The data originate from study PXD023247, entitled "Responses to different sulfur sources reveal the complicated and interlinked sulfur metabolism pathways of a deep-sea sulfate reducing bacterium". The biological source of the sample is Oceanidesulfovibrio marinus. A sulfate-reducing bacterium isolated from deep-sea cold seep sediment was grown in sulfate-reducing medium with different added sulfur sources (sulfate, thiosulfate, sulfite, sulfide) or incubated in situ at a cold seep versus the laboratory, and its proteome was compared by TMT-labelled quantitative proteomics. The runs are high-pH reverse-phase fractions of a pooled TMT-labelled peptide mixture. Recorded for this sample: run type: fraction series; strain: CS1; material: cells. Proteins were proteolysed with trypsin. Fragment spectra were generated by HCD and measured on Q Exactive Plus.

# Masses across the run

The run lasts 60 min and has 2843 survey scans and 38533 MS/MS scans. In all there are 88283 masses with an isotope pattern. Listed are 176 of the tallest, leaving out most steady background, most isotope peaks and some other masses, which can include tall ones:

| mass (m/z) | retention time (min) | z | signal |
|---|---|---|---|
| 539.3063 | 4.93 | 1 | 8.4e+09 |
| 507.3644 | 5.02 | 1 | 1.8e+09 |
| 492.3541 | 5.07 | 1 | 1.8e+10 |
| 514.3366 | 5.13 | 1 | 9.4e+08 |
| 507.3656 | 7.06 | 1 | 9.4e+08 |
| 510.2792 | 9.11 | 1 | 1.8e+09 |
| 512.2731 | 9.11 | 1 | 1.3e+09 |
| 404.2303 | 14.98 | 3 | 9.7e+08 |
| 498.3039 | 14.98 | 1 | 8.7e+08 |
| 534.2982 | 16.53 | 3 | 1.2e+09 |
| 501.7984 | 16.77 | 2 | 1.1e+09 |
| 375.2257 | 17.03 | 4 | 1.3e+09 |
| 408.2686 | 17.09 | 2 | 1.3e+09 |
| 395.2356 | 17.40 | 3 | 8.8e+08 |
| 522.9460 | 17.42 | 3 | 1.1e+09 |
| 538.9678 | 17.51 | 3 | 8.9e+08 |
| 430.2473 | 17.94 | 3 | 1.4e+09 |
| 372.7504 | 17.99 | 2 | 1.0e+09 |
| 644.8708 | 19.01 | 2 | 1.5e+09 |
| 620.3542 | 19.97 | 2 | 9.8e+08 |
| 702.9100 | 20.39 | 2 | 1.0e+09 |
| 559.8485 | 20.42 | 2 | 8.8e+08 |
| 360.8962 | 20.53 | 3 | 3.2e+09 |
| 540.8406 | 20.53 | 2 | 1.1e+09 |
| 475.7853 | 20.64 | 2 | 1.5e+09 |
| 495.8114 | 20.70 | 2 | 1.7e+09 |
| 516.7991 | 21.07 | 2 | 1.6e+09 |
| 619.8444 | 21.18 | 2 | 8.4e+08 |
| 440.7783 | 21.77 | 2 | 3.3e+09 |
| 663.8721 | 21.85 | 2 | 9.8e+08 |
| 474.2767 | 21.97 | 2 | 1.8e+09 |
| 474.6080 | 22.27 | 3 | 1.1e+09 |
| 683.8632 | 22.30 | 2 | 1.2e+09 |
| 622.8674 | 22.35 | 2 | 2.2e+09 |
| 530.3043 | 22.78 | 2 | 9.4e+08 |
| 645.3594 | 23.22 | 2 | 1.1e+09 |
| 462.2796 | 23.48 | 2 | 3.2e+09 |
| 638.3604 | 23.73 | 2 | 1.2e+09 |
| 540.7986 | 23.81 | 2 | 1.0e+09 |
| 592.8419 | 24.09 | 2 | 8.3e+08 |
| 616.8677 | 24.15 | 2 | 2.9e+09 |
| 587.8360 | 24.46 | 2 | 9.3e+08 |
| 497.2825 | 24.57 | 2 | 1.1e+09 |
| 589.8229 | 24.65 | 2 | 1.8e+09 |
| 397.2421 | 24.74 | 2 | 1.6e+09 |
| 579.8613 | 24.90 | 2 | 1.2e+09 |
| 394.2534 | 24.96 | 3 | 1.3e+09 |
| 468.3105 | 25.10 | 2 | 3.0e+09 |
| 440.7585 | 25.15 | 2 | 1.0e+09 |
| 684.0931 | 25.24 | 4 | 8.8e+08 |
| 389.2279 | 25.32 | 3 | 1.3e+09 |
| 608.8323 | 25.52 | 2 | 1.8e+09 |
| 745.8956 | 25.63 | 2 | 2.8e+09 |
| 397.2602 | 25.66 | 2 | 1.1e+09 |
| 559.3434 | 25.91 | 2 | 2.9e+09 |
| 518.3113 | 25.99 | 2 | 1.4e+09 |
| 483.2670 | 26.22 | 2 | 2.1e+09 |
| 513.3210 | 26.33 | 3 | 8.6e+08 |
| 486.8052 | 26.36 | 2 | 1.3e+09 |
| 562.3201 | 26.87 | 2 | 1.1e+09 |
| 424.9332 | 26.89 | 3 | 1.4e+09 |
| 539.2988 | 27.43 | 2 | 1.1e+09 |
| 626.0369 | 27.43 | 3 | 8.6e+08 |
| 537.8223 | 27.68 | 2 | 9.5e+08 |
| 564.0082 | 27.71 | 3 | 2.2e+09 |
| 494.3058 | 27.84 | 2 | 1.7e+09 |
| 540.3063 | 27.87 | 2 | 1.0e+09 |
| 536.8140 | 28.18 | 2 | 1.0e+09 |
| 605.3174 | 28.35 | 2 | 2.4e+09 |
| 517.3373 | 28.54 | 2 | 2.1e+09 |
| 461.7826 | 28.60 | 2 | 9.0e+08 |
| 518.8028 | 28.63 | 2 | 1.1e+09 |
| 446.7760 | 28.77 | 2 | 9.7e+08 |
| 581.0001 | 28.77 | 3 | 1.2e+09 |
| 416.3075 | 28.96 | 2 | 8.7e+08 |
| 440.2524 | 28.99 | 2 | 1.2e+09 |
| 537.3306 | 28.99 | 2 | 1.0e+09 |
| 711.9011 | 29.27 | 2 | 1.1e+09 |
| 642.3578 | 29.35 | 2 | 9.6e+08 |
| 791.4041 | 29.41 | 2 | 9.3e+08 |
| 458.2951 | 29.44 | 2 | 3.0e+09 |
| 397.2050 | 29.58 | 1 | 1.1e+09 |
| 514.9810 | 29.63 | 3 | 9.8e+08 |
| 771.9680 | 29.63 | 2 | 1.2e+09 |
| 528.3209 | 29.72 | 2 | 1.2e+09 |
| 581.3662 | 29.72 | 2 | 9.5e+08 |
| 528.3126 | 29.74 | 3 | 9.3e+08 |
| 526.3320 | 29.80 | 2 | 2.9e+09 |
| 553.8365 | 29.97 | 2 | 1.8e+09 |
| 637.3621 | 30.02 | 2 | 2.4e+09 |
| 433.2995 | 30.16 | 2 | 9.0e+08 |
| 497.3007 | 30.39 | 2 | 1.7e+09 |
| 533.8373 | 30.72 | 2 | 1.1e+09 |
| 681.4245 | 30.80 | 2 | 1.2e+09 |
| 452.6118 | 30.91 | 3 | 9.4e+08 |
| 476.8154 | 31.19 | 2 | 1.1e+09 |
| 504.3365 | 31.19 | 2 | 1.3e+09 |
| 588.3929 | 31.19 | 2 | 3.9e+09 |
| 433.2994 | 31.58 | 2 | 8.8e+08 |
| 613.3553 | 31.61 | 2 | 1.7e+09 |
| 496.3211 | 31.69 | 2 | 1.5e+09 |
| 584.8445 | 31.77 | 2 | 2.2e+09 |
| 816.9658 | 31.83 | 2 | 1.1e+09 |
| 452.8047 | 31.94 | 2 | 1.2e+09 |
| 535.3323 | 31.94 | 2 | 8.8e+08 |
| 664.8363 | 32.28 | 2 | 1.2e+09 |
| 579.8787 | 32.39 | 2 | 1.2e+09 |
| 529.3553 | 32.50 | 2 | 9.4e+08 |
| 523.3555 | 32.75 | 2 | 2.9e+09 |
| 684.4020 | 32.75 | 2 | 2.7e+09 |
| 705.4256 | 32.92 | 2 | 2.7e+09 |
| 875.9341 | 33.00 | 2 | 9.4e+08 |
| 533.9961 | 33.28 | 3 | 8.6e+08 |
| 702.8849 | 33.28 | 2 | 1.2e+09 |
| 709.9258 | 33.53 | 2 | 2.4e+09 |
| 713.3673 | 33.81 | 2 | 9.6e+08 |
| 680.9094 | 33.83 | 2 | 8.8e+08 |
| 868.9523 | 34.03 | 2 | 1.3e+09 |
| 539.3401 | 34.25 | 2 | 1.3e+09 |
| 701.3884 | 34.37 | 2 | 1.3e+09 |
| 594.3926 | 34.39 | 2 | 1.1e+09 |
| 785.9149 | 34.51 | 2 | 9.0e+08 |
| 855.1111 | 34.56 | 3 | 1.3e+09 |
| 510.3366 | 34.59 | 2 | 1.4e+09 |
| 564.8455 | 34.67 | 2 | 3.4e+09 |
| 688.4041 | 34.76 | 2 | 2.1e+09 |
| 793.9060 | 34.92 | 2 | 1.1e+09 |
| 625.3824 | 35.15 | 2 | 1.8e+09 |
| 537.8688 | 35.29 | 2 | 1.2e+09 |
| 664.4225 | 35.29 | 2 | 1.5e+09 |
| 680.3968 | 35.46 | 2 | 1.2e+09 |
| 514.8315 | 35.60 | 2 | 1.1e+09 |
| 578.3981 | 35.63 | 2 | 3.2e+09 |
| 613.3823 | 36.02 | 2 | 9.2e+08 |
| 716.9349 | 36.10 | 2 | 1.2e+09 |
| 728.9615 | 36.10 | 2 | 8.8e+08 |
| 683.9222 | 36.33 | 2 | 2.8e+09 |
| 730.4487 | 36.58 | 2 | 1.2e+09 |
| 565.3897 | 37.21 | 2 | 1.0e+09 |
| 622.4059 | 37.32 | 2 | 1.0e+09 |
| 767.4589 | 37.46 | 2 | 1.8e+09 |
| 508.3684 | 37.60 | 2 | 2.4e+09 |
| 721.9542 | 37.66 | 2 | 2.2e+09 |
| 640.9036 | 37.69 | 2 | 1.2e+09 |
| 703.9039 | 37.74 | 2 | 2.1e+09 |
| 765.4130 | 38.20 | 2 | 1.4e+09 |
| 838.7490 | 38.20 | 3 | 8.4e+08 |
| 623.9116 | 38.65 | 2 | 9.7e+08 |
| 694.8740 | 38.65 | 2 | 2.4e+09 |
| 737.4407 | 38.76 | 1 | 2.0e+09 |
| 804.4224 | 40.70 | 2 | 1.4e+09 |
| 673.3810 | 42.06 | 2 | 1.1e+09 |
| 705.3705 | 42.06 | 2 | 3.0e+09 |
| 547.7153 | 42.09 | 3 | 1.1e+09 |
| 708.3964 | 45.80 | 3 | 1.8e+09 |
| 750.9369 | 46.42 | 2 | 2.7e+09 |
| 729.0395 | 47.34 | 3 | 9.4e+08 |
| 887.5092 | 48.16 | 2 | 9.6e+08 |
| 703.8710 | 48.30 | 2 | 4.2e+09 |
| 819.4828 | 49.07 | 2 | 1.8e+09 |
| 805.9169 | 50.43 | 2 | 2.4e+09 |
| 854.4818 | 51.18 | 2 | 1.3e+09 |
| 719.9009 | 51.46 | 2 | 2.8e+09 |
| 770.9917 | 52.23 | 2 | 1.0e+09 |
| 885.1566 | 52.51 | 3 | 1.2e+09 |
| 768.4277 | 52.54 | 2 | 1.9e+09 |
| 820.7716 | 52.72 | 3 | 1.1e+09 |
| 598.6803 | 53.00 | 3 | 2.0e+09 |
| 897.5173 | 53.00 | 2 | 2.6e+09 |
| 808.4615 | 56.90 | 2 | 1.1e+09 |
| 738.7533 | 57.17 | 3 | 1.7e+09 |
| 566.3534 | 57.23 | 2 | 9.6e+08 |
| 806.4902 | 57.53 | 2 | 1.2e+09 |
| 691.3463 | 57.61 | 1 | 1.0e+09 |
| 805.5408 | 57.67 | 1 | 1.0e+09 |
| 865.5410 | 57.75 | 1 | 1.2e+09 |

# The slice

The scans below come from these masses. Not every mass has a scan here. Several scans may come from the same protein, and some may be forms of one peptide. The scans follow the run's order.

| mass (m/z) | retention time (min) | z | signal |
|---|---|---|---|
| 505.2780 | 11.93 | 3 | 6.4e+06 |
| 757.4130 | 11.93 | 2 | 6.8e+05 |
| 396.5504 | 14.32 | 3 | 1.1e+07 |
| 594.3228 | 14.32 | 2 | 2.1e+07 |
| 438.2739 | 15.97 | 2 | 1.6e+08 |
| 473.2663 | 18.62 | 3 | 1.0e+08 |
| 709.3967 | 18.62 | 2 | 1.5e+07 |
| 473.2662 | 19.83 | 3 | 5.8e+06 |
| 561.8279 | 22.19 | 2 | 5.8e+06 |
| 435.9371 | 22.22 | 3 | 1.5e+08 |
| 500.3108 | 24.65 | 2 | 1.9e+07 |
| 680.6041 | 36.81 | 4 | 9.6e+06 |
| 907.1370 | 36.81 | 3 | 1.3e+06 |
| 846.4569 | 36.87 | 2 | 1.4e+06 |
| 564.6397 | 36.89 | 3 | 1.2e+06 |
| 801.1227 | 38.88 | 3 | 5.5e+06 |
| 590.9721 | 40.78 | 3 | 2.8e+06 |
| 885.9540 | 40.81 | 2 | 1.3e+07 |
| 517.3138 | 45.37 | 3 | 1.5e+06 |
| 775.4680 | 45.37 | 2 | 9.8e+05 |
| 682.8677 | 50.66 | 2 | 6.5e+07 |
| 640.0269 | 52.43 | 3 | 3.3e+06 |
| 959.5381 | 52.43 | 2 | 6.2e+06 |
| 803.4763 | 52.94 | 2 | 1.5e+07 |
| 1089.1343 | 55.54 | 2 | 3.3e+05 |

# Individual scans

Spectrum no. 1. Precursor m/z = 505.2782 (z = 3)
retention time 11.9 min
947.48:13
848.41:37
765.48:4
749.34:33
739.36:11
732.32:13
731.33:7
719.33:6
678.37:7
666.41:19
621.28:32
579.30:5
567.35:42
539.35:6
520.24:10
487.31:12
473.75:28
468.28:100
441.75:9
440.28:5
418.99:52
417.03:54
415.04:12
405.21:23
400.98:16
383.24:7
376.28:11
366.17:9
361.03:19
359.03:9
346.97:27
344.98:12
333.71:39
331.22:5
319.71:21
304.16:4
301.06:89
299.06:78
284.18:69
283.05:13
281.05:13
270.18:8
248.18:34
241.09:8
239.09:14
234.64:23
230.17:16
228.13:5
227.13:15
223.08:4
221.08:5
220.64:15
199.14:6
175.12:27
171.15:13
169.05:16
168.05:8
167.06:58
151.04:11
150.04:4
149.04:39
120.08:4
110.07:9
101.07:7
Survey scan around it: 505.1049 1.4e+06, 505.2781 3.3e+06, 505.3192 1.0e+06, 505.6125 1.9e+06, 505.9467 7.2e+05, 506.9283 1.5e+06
Leading candidate: [+229.1629]-THVVVQTDTER
Confidence: 99%
From: Polysaccharide chain length determinant protein (DQK91_12440, A0A6P1ZFQ5)
Marked peaks: 175.12 y1; 304.16 y2; 405.21 y3; 520.24 y4; 621.28 y5; 749.34 y6; 848.41 y7; 947.48 y8; 331.22 b1; 468.28 b2; 234.64 b2++; 567.35 b3; 284.18 b3++; 666.41 b4; 333.71 b4++; 765.48 b5; 383.24 b5++; 731.33 y6-H2O; 732.32 y6-NH3; 366.17 y6-H2O++; 440.28 a2; 539.35 a3; 171.15 int(VV-CO); 199.14 int(VV); 228.13 int(VQ); 101.07 imm. Q; 110.07 imm. H; 230.17 cleaved tag

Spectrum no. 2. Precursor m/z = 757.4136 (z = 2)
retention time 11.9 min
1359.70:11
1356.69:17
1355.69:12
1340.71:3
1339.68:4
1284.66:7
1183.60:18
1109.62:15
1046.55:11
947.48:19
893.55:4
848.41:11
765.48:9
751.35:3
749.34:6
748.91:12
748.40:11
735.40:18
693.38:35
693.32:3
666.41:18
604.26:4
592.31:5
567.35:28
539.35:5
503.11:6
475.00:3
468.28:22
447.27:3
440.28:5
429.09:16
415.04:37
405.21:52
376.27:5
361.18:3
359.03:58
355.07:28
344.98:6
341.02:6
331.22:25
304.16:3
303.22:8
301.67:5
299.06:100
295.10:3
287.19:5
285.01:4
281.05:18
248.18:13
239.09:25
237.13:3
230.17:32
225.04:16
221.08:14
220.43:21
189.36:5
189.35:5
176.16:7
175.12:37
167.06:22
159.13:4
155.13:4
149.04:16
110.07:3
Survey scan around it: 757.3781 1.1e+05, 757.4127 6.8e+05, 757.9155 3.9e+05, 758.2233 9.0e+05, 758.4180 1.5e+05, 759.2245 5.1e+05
Same neutral mass as scan 1, in a different charge state and at about the same time. The peaks in common include scan 1's b4, b5, y1, y2, y3, y6, y7 and y8.
Leading candidate: [+229.1629]-THVVVQTDTER
Confidence: 99%
From: Polysaccharide chain length determinant protein (DQK91_12440, A0A6P1ZFQ5)
Marked peaks: 175.12 y1; 304.16 y2; 405.21 y3; 749.34 y6; 848.41 y7; 947.48 y8; 1046.55 y9; 1183.60 y10; 592.31 y10++; 331.22 b1; 468.28 b2; 567.35 b3; 666.41 b4; 765.48 b5; 893.55 b6; 447.27 b6++; 1109.62 b8; 604.26 y5-NH3; 303.22 a1; 440.28 a2; 539.35 a3; 748.40 prec-H2O++; 748.91 prec-NH3++; 110.07 imm. H; 230.17 cleaved tag

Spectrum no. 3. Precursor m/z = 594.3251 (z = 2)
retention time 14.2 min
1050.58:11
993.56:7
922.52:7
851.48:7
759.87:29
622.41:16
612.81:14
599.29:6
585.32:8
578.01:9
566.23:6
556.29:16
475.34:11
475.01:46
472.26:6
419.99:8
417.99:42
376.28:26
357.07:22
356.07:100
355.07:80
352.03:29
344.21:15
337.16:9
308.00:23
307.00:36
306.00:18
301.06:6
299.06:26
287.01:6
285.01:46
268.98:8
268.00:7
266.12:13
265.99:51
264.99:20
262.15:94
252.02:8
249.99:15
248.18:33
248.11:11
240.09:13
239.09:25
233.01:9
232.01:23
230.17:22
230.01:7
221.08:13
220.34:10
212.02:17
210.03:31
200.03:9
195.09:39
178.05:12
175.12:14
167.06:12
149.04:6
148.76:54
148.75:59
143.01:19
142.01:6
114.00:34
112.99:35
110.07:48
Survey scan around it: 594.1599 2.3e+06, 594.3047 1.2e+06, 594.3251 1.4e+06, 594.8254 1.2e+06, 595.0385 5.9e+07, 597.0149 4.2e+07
Leading candidate: HGAANDFVK[+229.1629]
Confidence: 90%
From: Protease (DQK91_14170, A0A6P1ZHW7)
Marked peaks: 376.28 y1; 475.34 y2; 622.41 y3; 851.48 y5; 922.52 y6; 993.56 y7; 1050.58 y8; 195.09 b2; 266.12 b3; 337.16 b4; 566.23 b6; 248.11 b3-H2O; 585.32 prec-H2O++; 110.07 imm. H; 230.17 cleaved tag

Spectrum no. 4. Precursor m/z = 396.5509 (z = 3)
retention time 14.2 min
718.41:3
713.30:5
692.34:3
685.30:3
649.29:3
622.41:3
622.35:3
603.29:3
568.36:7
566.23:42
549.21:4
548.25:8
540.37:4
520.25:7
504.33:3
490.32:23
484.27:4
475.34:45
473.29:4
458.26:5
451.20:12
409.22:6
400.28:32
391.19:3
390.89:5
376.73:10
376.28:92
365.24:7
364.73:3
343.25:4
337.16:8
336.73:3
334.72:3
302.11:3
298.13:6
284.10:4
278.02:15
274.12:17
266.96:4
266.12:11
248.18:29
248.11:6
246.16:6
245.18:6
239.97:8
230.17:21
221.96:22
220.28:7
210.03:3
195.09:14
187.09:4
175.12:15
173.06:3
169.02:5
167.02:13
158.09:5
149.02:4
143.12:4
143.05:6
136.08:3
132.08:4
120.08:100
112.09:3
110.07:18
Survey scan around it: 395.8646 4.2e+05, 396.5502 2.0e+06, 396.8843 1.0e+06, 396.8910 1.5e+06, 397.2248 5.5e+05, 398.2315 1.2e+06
Same neutral mass as scan 3, in a different charge state and at about the same time. Recurring here: scan 3's b2, b3, b4, b6, y1, y2 and y3.
Leading candidate: HGAANDFVK[+229.1629]
Confidence: 99%
From: Protease (DQK91_14170, A0A6P1ZHW7)
Marked peaks: 376.28 y1; 475.34 y2; 622.41 y3; 195.09 b2; 266.12 b3; 337.16 b4; 451.20 b5; 566.23 b6; 713.30 b7; 248.11 b3-H2O; 549.21 b6-NH3; 685.30 a7; 110.07 imm. H; 120.08 imm. F; 230.17 cleaved tag

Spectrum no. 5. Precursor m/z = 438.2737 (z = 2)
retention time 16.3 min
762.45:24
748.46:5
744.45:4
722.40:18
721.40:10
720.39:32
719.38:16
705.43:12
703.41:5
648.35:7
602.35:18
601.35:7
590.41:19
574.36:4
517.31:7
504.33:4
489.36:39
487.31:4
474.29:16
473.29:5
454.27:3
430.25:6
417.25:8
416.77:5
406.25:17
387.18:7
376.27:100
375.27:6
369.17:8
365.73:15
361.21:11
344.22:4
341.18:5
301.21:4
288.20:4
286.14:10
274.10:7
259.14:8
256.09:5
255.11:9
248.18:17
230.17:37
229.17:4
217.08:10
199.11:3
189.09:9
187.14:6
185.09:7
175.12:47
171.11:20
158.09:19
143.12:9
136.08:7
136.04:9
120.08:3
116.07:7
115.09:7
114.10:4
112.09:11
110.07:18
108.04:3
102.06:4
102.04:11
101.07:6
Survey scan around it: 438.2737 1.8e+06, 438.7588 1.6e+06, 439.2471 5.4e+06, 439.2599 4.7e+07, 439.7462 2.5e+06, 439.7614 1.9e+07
Leading candidate: unknown

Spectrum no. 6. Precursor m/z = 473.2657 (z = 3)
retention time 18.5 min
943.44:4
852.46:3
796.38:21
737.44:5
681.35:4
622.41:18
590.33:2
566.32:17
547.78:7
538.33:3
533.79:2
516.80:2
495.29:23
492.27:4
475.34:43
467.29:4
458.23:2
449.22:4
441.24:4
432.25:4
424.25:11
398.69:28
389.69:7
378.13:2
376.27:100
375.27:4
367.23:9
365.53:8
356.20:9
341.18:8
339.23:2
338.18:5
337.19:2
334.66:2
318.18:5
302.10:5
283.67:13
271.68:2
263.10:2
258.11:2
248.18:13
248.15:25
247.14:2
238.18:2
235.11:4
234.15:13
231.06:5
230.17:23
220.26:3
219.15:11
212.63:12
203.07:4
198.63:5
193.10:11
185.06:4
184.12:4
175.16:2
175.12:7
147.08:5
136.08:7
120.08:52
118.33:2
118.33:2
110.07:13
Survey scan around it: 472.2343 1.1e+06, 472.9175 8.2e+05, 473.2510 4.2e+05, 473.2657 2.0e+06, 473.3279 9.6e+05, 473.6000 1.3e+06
Relative to scan 3, this peptide measures about 230.14 Da heavier. Shared peaks include scan 3's y1, y2 and y3. Moved by the same mass: scan 3's b6 to 796.38.
Leading candidate: [+229.1629]-HGAAN[+0.9840]DFVK[+229.1629]
Confidence: 99%
From: Protease (DQK91_14170, A0A6P1ZHW7)
Marked peaks: 376.27 y1; 475.34 y2; 238.18 y2++; 622.41 y3; 737.44 y4; 852.46 y5; 367.23 b1; 184.12 b1++; 424.25 b2; 212.63 b2++; 495.29 b3; 248.15 b3++; 566.32 b4; 283.67 b4++; 681.35 b5; 341.18 b5++; 796.38 b6; 398.69 b6++; 943.44 b7; 389.69 b6-H2O++; 339.23 a1; 467.29 a3; 538.33 a4; 203.07 int(N[+0.9840]D-CO); 219.15 int(FV-CO); 231.06 int(N[+0.9840]D); 235.11 int(DF-CO); 247.14 int(FV); 258.11 int(AAN[+0.9840]); 263.10 int(DF); 302.10 int(AN[+0.9840]D); 378.13 int(N[+0.9840]DF); 110.07 imm. H; 120.08 imm. F; 230.17 cleaved tag

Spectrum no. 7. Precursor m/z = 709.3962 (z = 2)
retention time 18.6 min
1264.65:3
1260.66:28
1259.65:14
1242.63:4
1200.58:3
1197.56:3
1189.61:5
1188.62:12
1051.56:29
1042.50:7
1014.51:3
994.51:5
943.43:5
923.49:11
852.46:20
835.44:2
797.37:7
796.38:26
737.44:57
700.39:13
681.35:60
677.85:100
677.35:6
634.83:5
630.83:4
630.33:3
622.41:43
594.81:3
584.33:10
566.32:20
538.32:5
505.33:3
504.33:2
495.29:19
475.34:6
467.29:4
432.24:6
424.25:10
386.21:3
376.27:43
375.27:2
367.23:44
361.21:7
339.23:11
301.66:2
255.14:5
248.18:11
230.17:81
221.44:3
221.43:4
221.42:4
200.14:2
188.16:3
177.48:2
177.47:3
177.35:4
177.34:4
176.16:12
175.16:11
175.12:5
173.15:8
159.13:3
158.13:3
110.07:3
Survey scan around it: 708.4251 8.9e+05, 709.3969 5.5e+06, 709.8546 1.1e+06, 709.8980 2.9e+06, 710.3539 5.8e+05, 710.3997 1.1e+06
The same neutral mass as scan 6, at another charge and at about the same time. The peaks in common include scan 6's b4, b5, b6, y1, y2, y3, y4 and y5.
Leading candidate: [+229.1629]-HGAAN[+0.9840]DFVK[+229.1629]
Confidence: 99%
From: Protease (DQK91_14170, A0A6P1ZHW7)
Marked peaks: 376.27 y1; 475.34 y2; 622.41 y3; 737.44 y4; 852.46 y5; 1051.56 y8; 367.23 b1; 424.25 b2; 495.29 b3; 566.32 b4; 681.35 b5; 796.38 b6; 835.44 y5-NH3; 339.23 a1; 467.29 a3; 700.39 prec-H2O++; 110.07 imm. H; 230.17 cleaved tag

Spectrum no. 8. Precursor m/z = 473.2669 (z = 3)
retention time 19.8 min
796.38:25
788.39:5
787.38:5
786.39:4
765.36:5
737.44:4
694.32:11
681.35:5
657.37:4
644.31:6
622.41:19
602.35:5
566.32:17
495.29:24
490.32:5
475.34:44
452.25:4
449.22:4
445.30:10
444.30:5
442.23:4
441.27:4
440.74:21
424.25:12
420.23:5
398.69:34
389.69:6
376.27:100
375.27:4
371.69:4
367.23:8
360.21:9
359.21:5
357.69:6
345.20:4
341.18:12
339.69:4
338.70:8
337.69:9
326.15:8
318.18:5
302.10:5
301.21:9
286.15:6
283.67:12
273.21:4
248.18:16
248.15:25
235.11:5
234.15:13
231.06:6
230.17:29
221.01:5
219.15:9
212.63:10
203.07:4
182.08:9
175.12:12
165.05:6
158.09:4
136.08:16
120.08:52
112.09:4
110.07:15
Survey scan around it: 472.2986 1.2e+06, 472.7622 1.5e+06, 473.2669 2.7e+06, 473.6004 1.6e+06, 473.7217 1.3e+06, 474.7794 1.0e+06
The same neutral mass as scan 7, in a different charge state. Recurring here: scan 7's b3, b4, b5, b6, y1, y2, y3 and y4.
Leading candidate: [+229.1629]-HGAAN[+0.9840]DFVK[+229.1629]
Confidence: 99%
From: Protease (DQK91_14170, A0A6P1ZHW7)
Marked peaks: 376.27 y1; 475.34 y2; 622.41 y3; 737.44 y4; 367.23 b1; 424.25 b2; 212.63 b2++; 495.29 b3; 248.15 b3++; 566.32 b4; 283.67 b4++; 681.35 b5; 341.18 b5++; 796.38 b6; 398.69 b6++; 360.21 y4-H2O++; 389.69 b6-H2O++; 203.07 int(N[+0.9840]D-CO); 231.06 int(N[+0.9840]D); 302.10 int(AN[+0.9840]D); 110.07 imm. H; 120.08 imm. F; 230.17 cleaved tag

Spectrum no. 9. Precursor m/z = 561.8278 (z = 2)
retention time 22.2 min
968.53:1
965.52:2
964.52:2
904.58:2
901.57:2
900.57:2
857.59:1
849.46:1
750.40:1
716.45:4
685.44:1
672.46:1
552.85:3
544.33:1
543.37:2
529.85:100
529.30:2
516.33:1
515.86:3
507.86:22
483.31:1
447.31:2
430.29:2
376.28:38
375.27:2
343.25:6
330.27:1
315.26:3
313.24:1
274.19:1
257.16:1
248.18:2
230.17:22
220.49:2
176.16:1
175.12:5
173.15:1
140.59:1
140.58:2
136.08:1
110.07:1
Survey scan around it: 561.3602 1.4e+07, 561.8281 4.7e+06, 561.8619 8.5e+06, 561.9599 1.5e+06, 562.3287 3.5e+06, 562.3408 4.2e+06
Leading candidate: [+229.1629]-FTSQGVVR
Confidence: 90%
From: histidine kinase (DQK91_01550, A0A6P1ZLH8)
Marked peaks: 175.12 y1; 274.19 y2; 750.40 b5; 849.46 b6; 257.16 y2-NH3; 230.17 cleaved tag

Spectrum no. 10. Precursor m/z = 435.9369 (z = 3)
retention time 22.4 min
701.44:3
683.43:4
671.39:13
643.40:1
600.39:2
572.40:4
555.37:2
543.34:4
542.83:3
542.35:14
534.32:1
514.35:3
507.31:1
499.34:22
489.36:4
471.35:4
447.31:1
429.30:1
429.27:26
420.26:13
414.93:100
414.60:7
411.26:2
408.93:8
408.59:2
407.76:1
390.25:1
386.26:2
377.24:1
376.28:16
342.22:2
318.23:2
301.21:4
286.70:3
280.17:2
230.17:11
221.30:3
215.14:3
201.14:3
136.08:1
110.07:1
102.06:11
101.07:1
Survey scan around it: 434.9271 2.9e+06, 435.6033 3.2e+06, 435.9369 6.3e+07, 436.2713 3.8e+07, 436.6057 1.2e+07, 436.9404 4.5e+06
Leading candidate: not identified

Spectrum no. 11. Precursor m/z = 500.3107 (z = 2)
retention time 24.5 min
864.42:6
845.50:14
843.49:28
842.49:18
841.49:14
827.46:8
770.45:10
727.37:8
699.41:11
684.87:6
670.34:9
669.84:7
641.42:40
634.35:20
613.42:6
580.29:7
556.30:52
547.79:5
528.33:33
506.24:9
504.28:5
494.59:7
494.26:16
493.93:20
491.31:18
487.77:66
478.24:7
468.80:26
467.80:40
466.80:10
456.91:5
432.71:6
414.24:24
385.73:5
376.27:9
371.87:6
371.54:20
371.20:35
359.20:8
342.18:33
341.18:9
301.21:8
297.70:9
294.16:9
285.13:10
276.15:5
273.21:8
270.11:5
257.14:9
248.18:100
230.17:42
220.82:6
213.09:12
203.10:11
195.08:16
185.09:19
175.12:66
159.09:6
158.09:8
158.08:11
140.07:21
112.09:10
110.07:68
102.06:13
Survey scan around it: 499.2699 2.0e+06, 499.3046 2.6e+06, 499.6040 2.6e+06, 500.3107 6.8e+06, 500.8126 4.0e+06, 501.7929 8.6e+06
Leading candidate: [+229.1629]-AGGLLPSR
Confidence: 95%
From: Mandelate racemase/muconate lactonizing enzyme family protein (E8L03_20610, A0ABX6NKR6)
Marked peaks: 175.12 y1; 359.20 y3; 699.41 y7; 301.21 b1; 528.33 b4; 641.42 b5; 158.09 y1-NH3; 342.18 y3-NH3; 273.21 a1; 613.42 a5; 491.31 prec-H2O++; 112.09 imm. R-NH3; 230.17 cleaved tag

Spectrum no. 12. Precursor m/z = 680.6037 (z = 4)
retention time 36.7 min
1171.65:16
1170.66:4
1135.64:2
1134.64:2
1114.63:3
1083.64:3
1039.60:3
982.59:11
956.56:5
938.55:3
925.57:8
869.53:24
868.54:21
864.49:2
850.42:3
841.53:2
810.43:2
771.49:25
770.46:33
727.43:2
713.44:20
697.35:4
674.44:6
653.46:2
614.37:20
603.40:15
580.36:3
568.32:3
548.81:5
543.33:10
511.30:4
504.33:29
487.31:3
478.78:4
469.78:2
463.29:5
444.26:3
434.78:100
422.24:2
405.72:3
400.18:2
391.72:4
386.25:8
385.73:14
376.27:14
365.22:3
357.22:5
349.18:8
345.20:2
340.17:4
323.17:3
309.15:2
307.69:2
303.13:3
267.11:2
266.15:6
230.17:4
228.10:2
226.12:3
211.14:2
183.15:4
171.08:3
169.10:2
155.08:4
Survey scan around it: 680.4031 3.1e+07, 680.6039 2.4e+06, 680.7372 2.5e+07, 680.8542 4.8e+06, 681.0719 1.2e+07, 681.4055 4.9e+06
Leading candidate: [+229.1629]-EHSNIPIAAGENEYTHFGFK[+229.1629]
Confidence: 90%
From: Mandelate racemase/muconate lactonizing enzyme family protein (E8L03_20610, A0ABX6NKR6)
Marked peaks: 376.27 y1; 580.36 y3; 727.43 y4; 864.49 y5; 850.42 y13++; 697.35 b4; 349.18 b4++; 810.43 b5; 405.72 b5++; 340.17 b4-H2O++; 230.17 cleaved tag
Likely also present: [+229.1629]-DVVAVGVSTGGPPAVQK[+229.1629] (3+), giving 444.26 b2; 504.33 y2; 543.33 b3; 603.40 y3; 614.37 b4; 674.44 y4; 713.44 b5; 770.46 b6; 771.49 y5; 868.54 y6; 925.57 y7; 956.56 b8; 982.59 y8; 1083.64 y9; 1114.63 b10; 1170.66 y10; 1171.65 b11

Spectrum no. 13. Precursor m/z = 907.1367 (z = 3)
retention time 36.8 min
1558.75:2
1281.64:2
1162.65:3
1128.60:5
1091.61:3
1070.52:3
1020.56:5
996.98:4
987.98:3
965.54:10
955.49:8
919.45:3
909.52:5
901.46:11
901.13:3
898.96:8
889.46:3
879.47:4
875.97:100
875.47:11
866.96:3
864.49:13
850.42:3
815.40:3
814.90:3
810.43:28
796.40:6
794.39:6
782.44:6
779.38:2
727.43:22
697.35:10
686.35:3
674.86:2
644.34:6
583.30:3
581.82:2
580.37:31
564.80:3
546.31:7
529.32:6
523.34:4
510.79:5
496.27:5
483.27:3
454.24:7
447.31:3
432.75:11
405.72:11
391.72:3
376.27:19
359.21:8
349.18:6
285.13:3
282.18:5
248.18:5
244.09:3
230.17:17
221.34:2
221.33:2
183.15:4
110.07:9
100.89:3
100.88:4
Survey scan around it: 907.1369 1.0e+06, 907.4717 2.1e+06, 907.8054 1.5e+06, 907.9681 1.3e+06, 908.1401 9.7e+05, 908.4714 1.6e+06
The same neutral mass as scan 12, in a different charge state and at about the same time. The peaks in common include scan 12's b4++, b5, b5++, y1, y3, y4, y5 and y13++.
Leading candidate: [+229.1629]-EHSNIPIAAGENEYTHFGFK[+229.1629]
Confidence: 99%
From: Mandelate racemase/muconate lactonizing enzyme family protein (E8L03_20610, A0ABX6NKR6)
Marked peaks: 376.27 y1; 523.34 y2; 580.37 y3; 727.43 y4; 864.49 y5; 432.75 y5++; 965.54 y6; 483.27 y6++; 1128.60 y7; 564.80 y7++; 686.35 y9++; 779.38 y11++; 814.90 y12++; 850.42 y13++; 955.49 y15++; 359.21 b1; 496.27 b2; 583.30 b3; 697.35 b4; 349.18 b4++; 810.43 b5; 405.72 b5++; 454.24 b6++; 1020.56 b7; 510.79 b7++; 1091.61 b8; 546.31 b8++; 1162.65 b9; 581.82 b9++; 674.86 b11++; 796.40 b13++; 996.98 b16++; 1070.52 b17++; 919.45 b15-H2O++; 987.98 b16-H2O++; 901.13 prec-H2O+++; 901.46 prec-NH3+++; 244.09 int(EN); 282.18 int(PIA); 285.13 int(HF); 110.07 imm. H; 230.17 cleaved tag; 815.40 y12++ M+1

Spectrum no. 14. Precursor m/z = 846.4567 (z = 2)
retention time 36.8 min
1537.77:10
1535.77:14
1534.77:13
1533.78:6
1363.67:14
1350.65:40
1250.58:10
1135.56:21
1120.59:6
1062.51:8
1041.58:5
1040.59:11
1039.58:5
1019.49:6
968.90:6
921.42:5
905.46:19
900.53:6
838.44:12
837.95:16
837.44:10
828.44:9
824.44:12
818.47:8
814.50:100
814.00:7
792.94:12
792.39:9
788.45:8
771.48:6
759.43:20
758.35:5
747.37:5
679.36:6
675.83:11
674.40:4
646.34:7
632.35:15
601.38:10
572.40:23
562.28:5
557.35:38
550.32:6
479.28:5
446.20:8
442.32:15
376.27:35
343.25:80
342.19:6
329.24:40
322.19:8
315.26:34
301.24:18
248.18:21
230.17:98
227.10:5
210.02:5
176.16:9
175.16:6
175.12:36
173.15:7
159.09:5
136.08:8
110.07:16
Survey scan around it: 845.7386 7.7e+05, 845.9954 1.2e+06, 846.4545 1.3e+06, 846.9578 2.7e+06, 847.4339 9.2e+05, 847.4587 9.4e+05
Leading candidate: [+229.1629]-VIDTIESATAGTER
Confidence: 85%
From: Glycosyltransferase (E8L03_02995, A0ABX6NDX1)
Marked peaks: 175.12 y1; 792.39 y8; 921.42 y9; 1135.56 y11; 1250.58 y12; 1363.67 y13; 329.24 b1; 442.32 b2; 557.35 b3; 771.48 b5; 900.53 b6; 301.24 a1; 837.44 prec-H2O++; 230.17 cleaved tag

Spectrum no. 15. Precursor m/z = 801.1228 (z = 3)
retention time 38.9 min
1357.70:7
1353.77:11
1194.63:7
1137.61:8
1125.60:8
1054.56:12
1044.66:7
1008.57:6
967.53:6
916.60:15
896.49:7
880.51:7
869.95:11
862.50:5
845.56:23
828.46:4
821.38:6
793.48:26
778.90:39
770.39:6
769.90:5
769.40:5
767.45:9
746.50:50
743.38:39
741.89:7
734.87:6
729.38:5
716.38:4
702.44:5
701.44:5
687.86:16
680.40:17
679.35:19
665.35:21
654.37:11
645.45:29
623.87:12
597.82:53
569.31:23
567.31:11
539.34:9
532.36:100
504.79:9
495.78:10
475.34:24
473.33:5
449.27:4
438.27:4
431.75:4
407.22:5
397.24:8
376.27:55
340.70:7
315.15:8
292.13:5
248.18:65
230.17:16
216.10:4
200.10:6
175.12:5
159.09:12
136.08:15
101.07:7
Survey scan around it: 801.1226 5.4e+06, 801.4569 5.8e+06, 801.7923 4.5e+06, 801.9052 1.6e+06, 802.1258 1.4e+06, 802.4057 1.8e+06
Leading candidate: [+229.1629]-AHEILSQEGYQAVTLGVK[+229.1629]
Confidence: 99%
From: Uncharacterized protein (E8L03_19445, A0ABX6NJX2)
Marked peaks: 376.27 y1; 475.34 y2; 532.36 y3; 645.45 y4; 746.50 y5; 845.56 y6; 916.60 y7; 1044.66 y8; 438.27 b2; 567.31 b3; 680.40 b4; 340.70 b4++; 793.48 b5; 397.24 b5++; 880.51 b6; 1008.57 b7; 504.79 b7++; 1137.61 b8; 569.31 b8++; 1194.63 b9; 597.82 b9++; 1357.70 b10; 679.35 b10++; 743.38 b11++; 778.90 b12++; 623.87 y10-H2O++; 862.50 b6-H2O; 431.75 b6-H2O++; 495.78 b7-H2O++; 734.87 b11-NH3++; 769.90 b12-H2O++; 770.39 b12-NH3++; 869.95 b14-H2O++; 200.10 int(QA); 216.10 int(SQ); 292.13 int(YQ); 101.07 imm. Q; 136.08 imm. Y; 230.17 cleaved tag

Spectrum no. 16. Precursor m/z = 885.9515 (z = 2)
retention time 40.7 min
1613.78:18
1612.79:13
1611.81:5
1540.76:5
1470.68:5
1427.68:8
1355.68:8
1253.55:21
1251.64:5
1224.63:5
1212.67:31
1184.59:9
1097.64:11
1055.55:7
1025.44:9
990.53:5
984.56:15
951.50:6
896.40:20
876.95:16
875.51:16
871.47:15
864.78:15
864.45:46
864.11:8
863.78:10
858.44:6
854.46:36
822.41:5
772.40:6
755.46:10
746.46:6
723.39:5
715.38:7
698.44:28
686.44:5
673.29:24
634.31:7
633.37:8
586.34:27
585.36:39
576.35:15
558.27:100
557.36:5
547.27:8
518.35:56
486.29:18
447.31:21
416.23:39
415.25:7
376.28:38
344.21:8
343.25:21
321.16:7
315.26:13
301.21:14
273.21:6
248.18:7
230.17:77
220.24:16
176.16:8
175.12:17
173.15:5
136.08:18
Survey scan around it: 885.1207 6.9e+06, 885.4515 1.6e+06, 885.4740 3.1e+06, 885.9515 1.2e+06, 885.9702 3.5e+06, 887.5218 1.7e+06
Leading candidate: [+229.1629]-ADMSFDELDAAK[+229.1629]
Confidence: 99%
From: Protease (DQK91_14170, A0A6P1ZHW7)
Marked peaks: 376.28 y1; 447.31 y2; 518.35 y3; 633.37 y4; 746.46 y5; 875.51 y6; 990.53 y7; 1224.63 y9; 1355.68 y10; 1470.68 y11; 301.21 b1; 416.23 b2; 547.27 b3; 634.31 b4; 896.40 b6; 1025.44 b7; 1253.55 b9; 273.21 a1; 876.95 prec-H2O++; 230.17 cleaved tag

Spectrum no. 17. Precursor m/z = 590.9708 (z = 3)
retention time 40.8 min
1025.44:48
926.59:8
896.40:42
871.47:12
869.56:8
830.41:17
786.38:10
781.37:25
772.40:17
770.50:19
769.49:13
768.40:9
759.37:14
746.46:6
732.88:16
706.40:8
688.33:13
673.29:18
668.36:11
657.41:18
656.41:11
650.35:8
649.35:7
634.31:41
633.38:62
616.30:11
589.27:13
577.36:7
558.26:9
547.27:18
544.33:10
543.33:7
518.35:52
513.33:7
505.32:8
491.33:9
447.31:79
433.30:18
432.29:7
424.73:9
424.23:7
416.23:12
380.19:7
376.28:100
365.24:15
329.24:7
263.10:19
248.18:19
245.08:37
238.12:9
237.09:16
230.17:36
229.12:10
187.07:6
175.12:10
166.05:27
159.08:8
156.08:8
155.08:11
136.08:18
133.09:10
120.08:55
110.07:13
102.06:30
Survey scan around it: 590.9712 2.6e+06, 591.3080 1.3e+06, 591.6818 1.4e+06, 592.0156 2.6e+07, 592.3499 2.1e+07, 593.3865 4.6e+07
Same neutral mass as scan 16, in a different charge state and at about the same time. Shared peaks include that scan's b4, b6, b7, y1, y2, y3, y4 and y5.
Leading candidate: [+229.1629]-ADMSFDELDAAK[+229.1629]
Confidence: 99%
From: Protease (DQK91_14170, A0A6P1ZHW7)
Marked peaks: 376.28 y1; 447.31 y2; 518.35 y3; 633.38 y4; 746.46 y5; 416.23 b2; 547.27 b3; 634.31 b4; 781.37 b5; 896.40 b6; 1025.44 b7; 616.30 b4-H2O; 159.08 int(DA-CO); 187.07 int(DA); 229.12 int(LD); 245.08 int(DE); 263.10 int(FD); 102.06 imm. E; 120.08 imm. F; 230.17 cleaved tag

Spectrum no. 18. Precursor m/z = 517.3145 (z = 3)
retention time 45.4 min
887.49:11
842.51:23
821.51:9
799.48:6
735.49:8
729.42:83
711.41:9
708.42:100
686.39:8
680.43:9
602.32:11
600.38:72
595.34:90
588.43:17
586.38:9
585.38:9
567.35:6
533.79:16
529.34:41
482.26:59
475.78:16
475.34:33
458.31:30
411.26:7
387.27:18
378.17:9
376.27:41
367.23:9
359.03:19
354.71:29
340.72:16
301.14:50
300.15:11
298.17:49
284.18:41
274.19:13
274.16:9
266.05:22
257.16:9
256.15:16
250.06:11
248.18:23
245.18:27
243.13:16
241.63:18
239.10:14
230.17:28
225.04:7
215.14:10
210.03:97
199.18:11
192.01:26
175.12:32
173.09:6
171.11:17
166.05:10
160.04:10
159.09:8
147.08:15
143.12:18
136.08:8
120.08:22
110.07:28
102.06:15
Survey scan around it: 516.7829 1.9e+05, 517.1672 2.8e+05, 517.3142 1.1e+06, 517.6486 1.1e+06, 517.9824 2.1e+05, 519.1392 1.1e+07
Leading candidate: [+229.1629]-HDLLIEAAAIVR
Confidence: 99%
From: Glycosyltransferase (E8L03_02995, A0ABX6NDX1)
Marked peaks: 175.12 y1; 274.19 y2; 387.27 y3; 458.31 y4; 529.34 y5; 600.38 y6; 729.42 y7; 842.51 y8; 367.23 b1; 482.26 b2; 241.63 b2++; 595.34 b3; 298.17 b3++; 708.42 b4; 354.71 b4++; 821.51 b5; 411.26 b5++; 475.78 b6++; 257.16 y2-NH3; 711.41 y7-H2O; 567.35 a3; 680.43 a4; 215.14 int(IE-CO); 243.13 int(IE); 102.06 imm. E; 110.07 imm. H; 230.17 cleaved tag

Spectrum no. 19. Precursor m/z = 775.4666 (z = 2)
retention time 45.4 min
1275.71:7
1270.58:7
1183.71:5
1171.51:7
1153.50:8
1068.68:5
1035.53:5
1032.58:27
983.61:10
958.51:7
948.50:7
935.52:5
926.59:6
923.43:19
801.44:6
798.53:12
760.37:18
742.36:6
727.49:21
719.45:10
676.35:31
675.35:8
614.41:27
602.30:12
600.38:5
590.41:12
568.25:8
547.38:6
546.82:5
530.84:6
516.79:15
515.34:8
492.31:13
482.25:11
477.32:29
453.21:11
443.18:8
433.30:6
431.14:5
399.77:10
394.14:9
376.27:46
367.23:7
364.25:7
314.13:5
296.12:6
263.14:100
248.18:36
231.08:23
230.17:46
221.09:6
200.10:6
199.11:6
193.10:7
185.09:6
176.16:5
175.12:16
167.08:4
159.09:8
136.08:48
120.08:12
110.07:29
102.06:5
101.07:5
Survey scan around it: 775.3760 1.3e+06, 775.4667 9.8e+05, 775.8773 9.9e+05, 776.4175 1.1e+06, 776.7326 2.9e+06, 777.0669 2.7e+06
Same neutral mass as scan 18, at another charge and at about the same time. Shared peaks include scan 18's b1, b2, y1 and y6.
Leading candidate: [+229.1629]-HDLLIEAAAIVR
Confidence: 90%
From: Glycosyltransferase (E8L03_02995, A0ABX6NDX1)
Marked peaks: 175.12 y1; 600.38 y6; 1068.68 y10; 1183.71 y11; 367.23 b1; 482.25 b2; 546.82 b8++; 102.06 imm. E; 110.07 imm. H; 230.17 cleaved tag

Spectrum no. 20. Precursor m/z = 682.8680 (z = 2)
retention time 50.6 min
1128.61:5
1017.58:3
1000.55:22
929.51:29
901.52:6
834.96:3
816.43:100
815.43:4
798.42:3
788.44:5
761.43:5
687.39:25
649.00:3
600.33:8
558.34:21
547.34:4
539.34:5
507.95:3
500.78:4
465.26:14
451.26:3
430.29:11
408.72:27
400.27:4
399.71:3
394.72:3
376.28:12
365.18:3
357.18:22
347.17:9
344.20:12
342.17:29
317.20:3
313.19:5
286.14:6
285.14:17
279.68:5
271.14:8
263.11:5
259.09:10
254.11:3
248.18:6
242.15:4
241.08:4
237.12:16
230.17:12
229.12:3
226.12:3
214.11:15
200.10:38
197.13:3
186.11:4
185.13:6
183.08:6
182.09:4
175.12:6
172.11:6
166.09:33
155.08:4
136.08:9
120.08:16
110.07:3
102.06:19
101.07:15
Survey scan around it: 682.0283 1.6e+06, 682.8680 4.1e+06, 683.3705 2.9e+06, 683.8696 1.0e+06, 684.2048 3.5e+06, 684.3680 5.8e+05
Leading candidate: [+229.1629]-SLQEEIAQAF
Confidence: 99%
From: Uncharacterized protein (E8L03_19445, A0ABX6NJX2)
Marked peaks: 166.09 y1; 237.12 y2; 365.18 y3; 317.20 b1; 430.29 b2; 558.34 b3; 687.39 b4; 816.43 b5; 929.51 b6; 1000.55 b7; 1128.61 b8; 347.17 y3-H2O; 798.42 b5-H2O; 788.44 a5; 901.52 a6; 172.11 int(AQ-CO); 185.13 int(IA); 200.10 int(AQ); 241.08 int(EE-H2O); 242.15 int(LQ); 259.09 int(EE); 271.14 int(AQA); 313.19 int(IAQ); 101.07 imm. Q; 102.06 imm. E; 120.08 imm. F; 230.17 cleaved tag

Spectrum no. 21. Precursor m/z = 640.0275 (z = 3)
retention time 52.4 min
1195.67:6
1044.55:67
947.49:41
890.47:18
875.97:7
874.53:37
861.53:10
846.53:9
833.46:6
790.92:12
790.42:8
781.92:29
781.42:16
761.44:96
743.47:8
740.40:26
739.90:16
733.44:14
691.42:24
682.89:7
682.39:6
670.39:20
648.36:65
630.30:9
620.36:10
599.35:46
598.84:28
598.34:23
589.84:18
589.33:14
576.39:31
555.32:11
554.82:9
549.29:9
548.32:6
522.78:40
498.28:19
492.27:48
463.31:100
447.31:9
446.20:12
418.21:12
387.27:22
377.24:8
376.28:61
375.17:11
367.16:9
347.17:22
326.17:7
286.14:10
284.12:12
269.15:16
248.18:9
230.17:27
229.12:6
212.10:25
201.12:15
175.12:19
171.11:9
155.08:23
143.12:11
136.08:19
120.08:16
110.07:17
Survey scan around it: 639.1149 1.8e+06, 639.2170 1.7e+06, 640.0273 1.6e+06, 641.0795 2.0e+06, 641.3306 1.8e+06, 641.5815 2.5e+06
Leading candidate: [+229.1629]-FDGVIIPGGYAPDIVR
Confidence: 99%
From: Protease (DQK91_14170, A0A6P1ZHW7)
Marked peaks: 175.12 y1; 387.27 y3; 599.35 y5; 670.39 y6; 890.47 y8; 947.49 y9; 1044.55 y10; 522.78 y10++; 377.24 b1; 492.27 b2; 549.29 b3; 648.36 b4; 761.44 b5; 874.53 b6; 620.36 a4; 733.44 a5; 846.53 a6; 155.08 int(PG); 201.12 int(DI-CO); 212.10 int(PGG); 229.12 int(DI); 284.12 int(APD); 326.17 int(PDI); 375.17 int(PGGY); 446.20 int(PGGYA); 120.08 imm. F; 136.08 imm. Y; 230.17 cleaved tag
Likely also present: [+229.1629]-VVLMAHDLSPADTIGLDISK[+229.1629] (4+), giving 376.28 y1; 463.31 y2; 576.39 y3; 691.42 y4; 743.47 b5; 861.53 y6; 1195.67 b9

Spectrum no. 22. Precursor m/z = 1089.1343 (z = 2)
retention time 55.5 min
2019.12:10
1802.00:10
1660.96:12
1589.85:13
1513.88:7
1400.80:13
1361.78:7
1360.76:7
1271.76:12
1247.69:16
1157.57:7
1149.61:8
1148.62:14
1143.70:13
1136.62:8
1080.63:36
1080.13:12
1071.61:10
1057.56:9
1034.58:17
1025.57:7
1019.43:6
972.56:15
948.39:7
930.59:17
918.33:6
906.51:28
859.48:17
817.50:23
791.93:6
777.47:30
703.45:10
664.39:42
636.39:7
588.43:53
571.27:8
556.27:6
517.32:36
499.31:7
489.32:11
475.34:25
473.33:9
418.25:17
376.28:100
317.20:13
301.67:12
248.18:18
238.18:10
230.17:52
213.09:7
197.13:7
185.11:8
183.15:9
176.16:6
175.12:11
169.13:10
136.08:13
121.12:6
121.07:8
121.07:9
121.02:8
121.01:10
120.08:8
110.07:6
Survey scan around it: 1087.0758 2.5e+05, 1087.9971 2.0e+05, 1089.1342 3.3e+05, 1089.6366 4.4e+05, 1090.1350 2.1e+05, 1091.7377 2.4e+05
Leading candidate: [+229.1629]-STVFIEQNVINDLVK[+229.1629]
Confidence: 99%
From: Polysaccharide chain length determinant protein (DQK91_12440, A0A6P1ZFQ5)
Marked peaks: 376.28 y1; 475.34 y2; 588.43 y3; 703.45 y4; 817.50 y5; 930.59 y6; 1143.70 y8; 1271.76 y9; 636.39 y9++; 1400.80 y10; 1513.88 y11; 1660.96 y12; 317.20 b1; 418.25 b2; 517.32 b3; 664.39 b4; 777.47 b5; 906.51 b6; 1034.58 b7; 1148.62 b8; 1247.69 b9; 1360.76 b10; 1589.85 b12; 1802.00 b14; 499.31 b3-H2O; 489.32 a3; 1080.13 prec-H2O++; 1080.63 prec-NH3++; 120.08 imm. F; 230.17 cleaved tag

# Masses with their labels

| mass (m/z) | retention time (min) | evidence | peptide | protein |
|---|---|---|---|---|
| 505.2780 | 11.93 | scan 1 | [+229.1629]-THVVVQTDTER | Polysaccharide chain length determinant protein (A0A6P1ZFQ5) |
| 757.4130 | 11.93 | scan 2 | [+229.1629]-THVVVQTDTER | Polysaccharide chain length determinant protein (A0A6P1ZFQ5) |
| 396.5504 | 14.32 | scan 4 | HGAANDFVK[+229.1629] | Protease (A0A6P1ZHW7) |
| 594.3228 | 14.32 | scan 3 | HGAANDFVK[+229.1629] | Protease (A0A6P1ZHW7) |
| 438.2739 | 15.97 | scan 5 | unknown | - |
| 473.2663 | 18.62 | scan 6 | [+229.1629]-HGAAN[+0.9840]DFVK[+229.1629] | Protease (A0A6P1ZHW7) |
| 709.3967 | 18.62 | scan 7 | [+229.1629]-HGAAN[+0.9840]DFVK[+229.1629] | Protease (A0A6P1ZHW7) |
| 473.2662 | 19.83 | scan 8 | [+229.1629]-HGAAN[+0.9840]DFVK[+229.1629] | Protease (A0A6P1ZHW7) |
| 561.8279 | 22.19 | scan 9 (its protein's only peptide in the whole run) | [+229.1629]-FTSQGVVR | histidine kinase (A0A6P1ZLH8) (rests on one peptide) |
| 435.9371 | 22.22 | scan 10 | unknown | - |
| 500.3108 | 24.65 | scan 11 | [+229.1629]-AGGLLPSR | Mandelate racemase/muconate lactonizing enzyme family protein (A0ABX6NKR6) |
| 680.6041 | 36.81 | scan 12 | [+229.1629]-EHSNIPIAAGENEYTHFGFK[+229.1629] | Mandelate racemase/muconate lactonizing enzyme family protein (A0ABX6NKR6) |
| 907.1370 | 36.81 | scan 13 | [+229.1629]-EHSNIPIAAGENEYTHFGFK[+229.1629] | Mandelate racemase/muconate lactonizing enzyme family protein (A0ABX6NKR6) |
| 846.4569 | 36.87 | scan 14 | [+229.1629]-VIDTIESATAGTER | Glycosyltransferase (A0ABX6NDX1) |
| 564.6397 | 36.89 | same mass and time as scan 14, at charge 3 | [+229.1629]-VIDTIESATAGTER | Glycosyltransferase (A0ABX6NDX1) |
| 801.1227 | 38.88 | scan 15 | [+229.1629]-AHEILSQEGYQAVTLGVK[+229.1629] | Uncharacterized protein (A0ABX6NJX2) |
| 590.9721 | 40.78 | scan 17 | [+229.1629]-ADMSFDELDAAK[+229.1629] | Protease (A0A6P1ZHW7) |
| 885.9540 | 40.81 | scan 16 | [+229.1629]-ADMSFDELDAAK[+229.1629] | Protease (A0A6P1ZHW7) |
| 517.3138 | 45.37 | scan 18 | [+229.1629]-HDLLIEAAAIVR | Glycosyltransferase (A0ABX6NDX1) |
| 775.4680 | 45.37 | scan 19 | [+229.1629]-HDLLIEAAAIVR | Glycosyltransferase (A0ABX6NDX1) |
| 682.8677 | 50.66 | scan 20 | [+229.1629]-SLQEEIAQAF | Uncharacterized protein (A0ABX6NJX2) |
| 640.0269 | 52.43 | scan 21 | [+229.1629]-FDGVIIPGGYAPDIVR | Protease (A0A6P1ZHW7) |
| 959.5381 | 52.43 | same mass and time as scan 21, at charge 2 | [+229.1629]-FDGVIIPGGYAPDIVR | Protease (A0A6P1ZHW7) |
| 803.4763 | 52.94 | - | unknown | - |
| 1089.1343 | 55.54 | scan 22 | [+229.1629]-STVFIEQNVINDLVK[+229.1629] | Polysaccharide chain length determinant protein (A0A6P1ZFQ5) |

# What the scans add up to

- Scans 1, 2 and 22: 2 peptides of Polysaccharide chain length determinant protein (DQK91_12440, A0A6P1ZFQ5). These scans cover residues 63-77 and 253-263 of its 517 residues.
- Scans 3, 4, 6, 7, 8, 16, 17 and 21: 3 peptides of Protease (DQK91_14170, A0A6P1ZHW7). These scans cover residues 57-84 and 86-94 of its 174 residues.
- Scans 11, 12 and 13: 2 peptides of Mandelate racemase/muconate lactonizing enzyme family protein (E8L03_20610, A0ABX6NKR6). These scans cover residues 232-251 and 269-276 of its 363 residues.
- Scans 14, 18 and 19: 2 peptides of Glycosyltransferase (E8L03_02995, A0ABX6NDX1). These scans cover residues 58-71 and 261-272 of its 425 residues.
- Scans 15 and 20: 2 peptides of Uncharacterized protein (E8L03_19445, A0ABX6NJX2). These scans cover residues 185-202 and 324-333 of its 345 residues.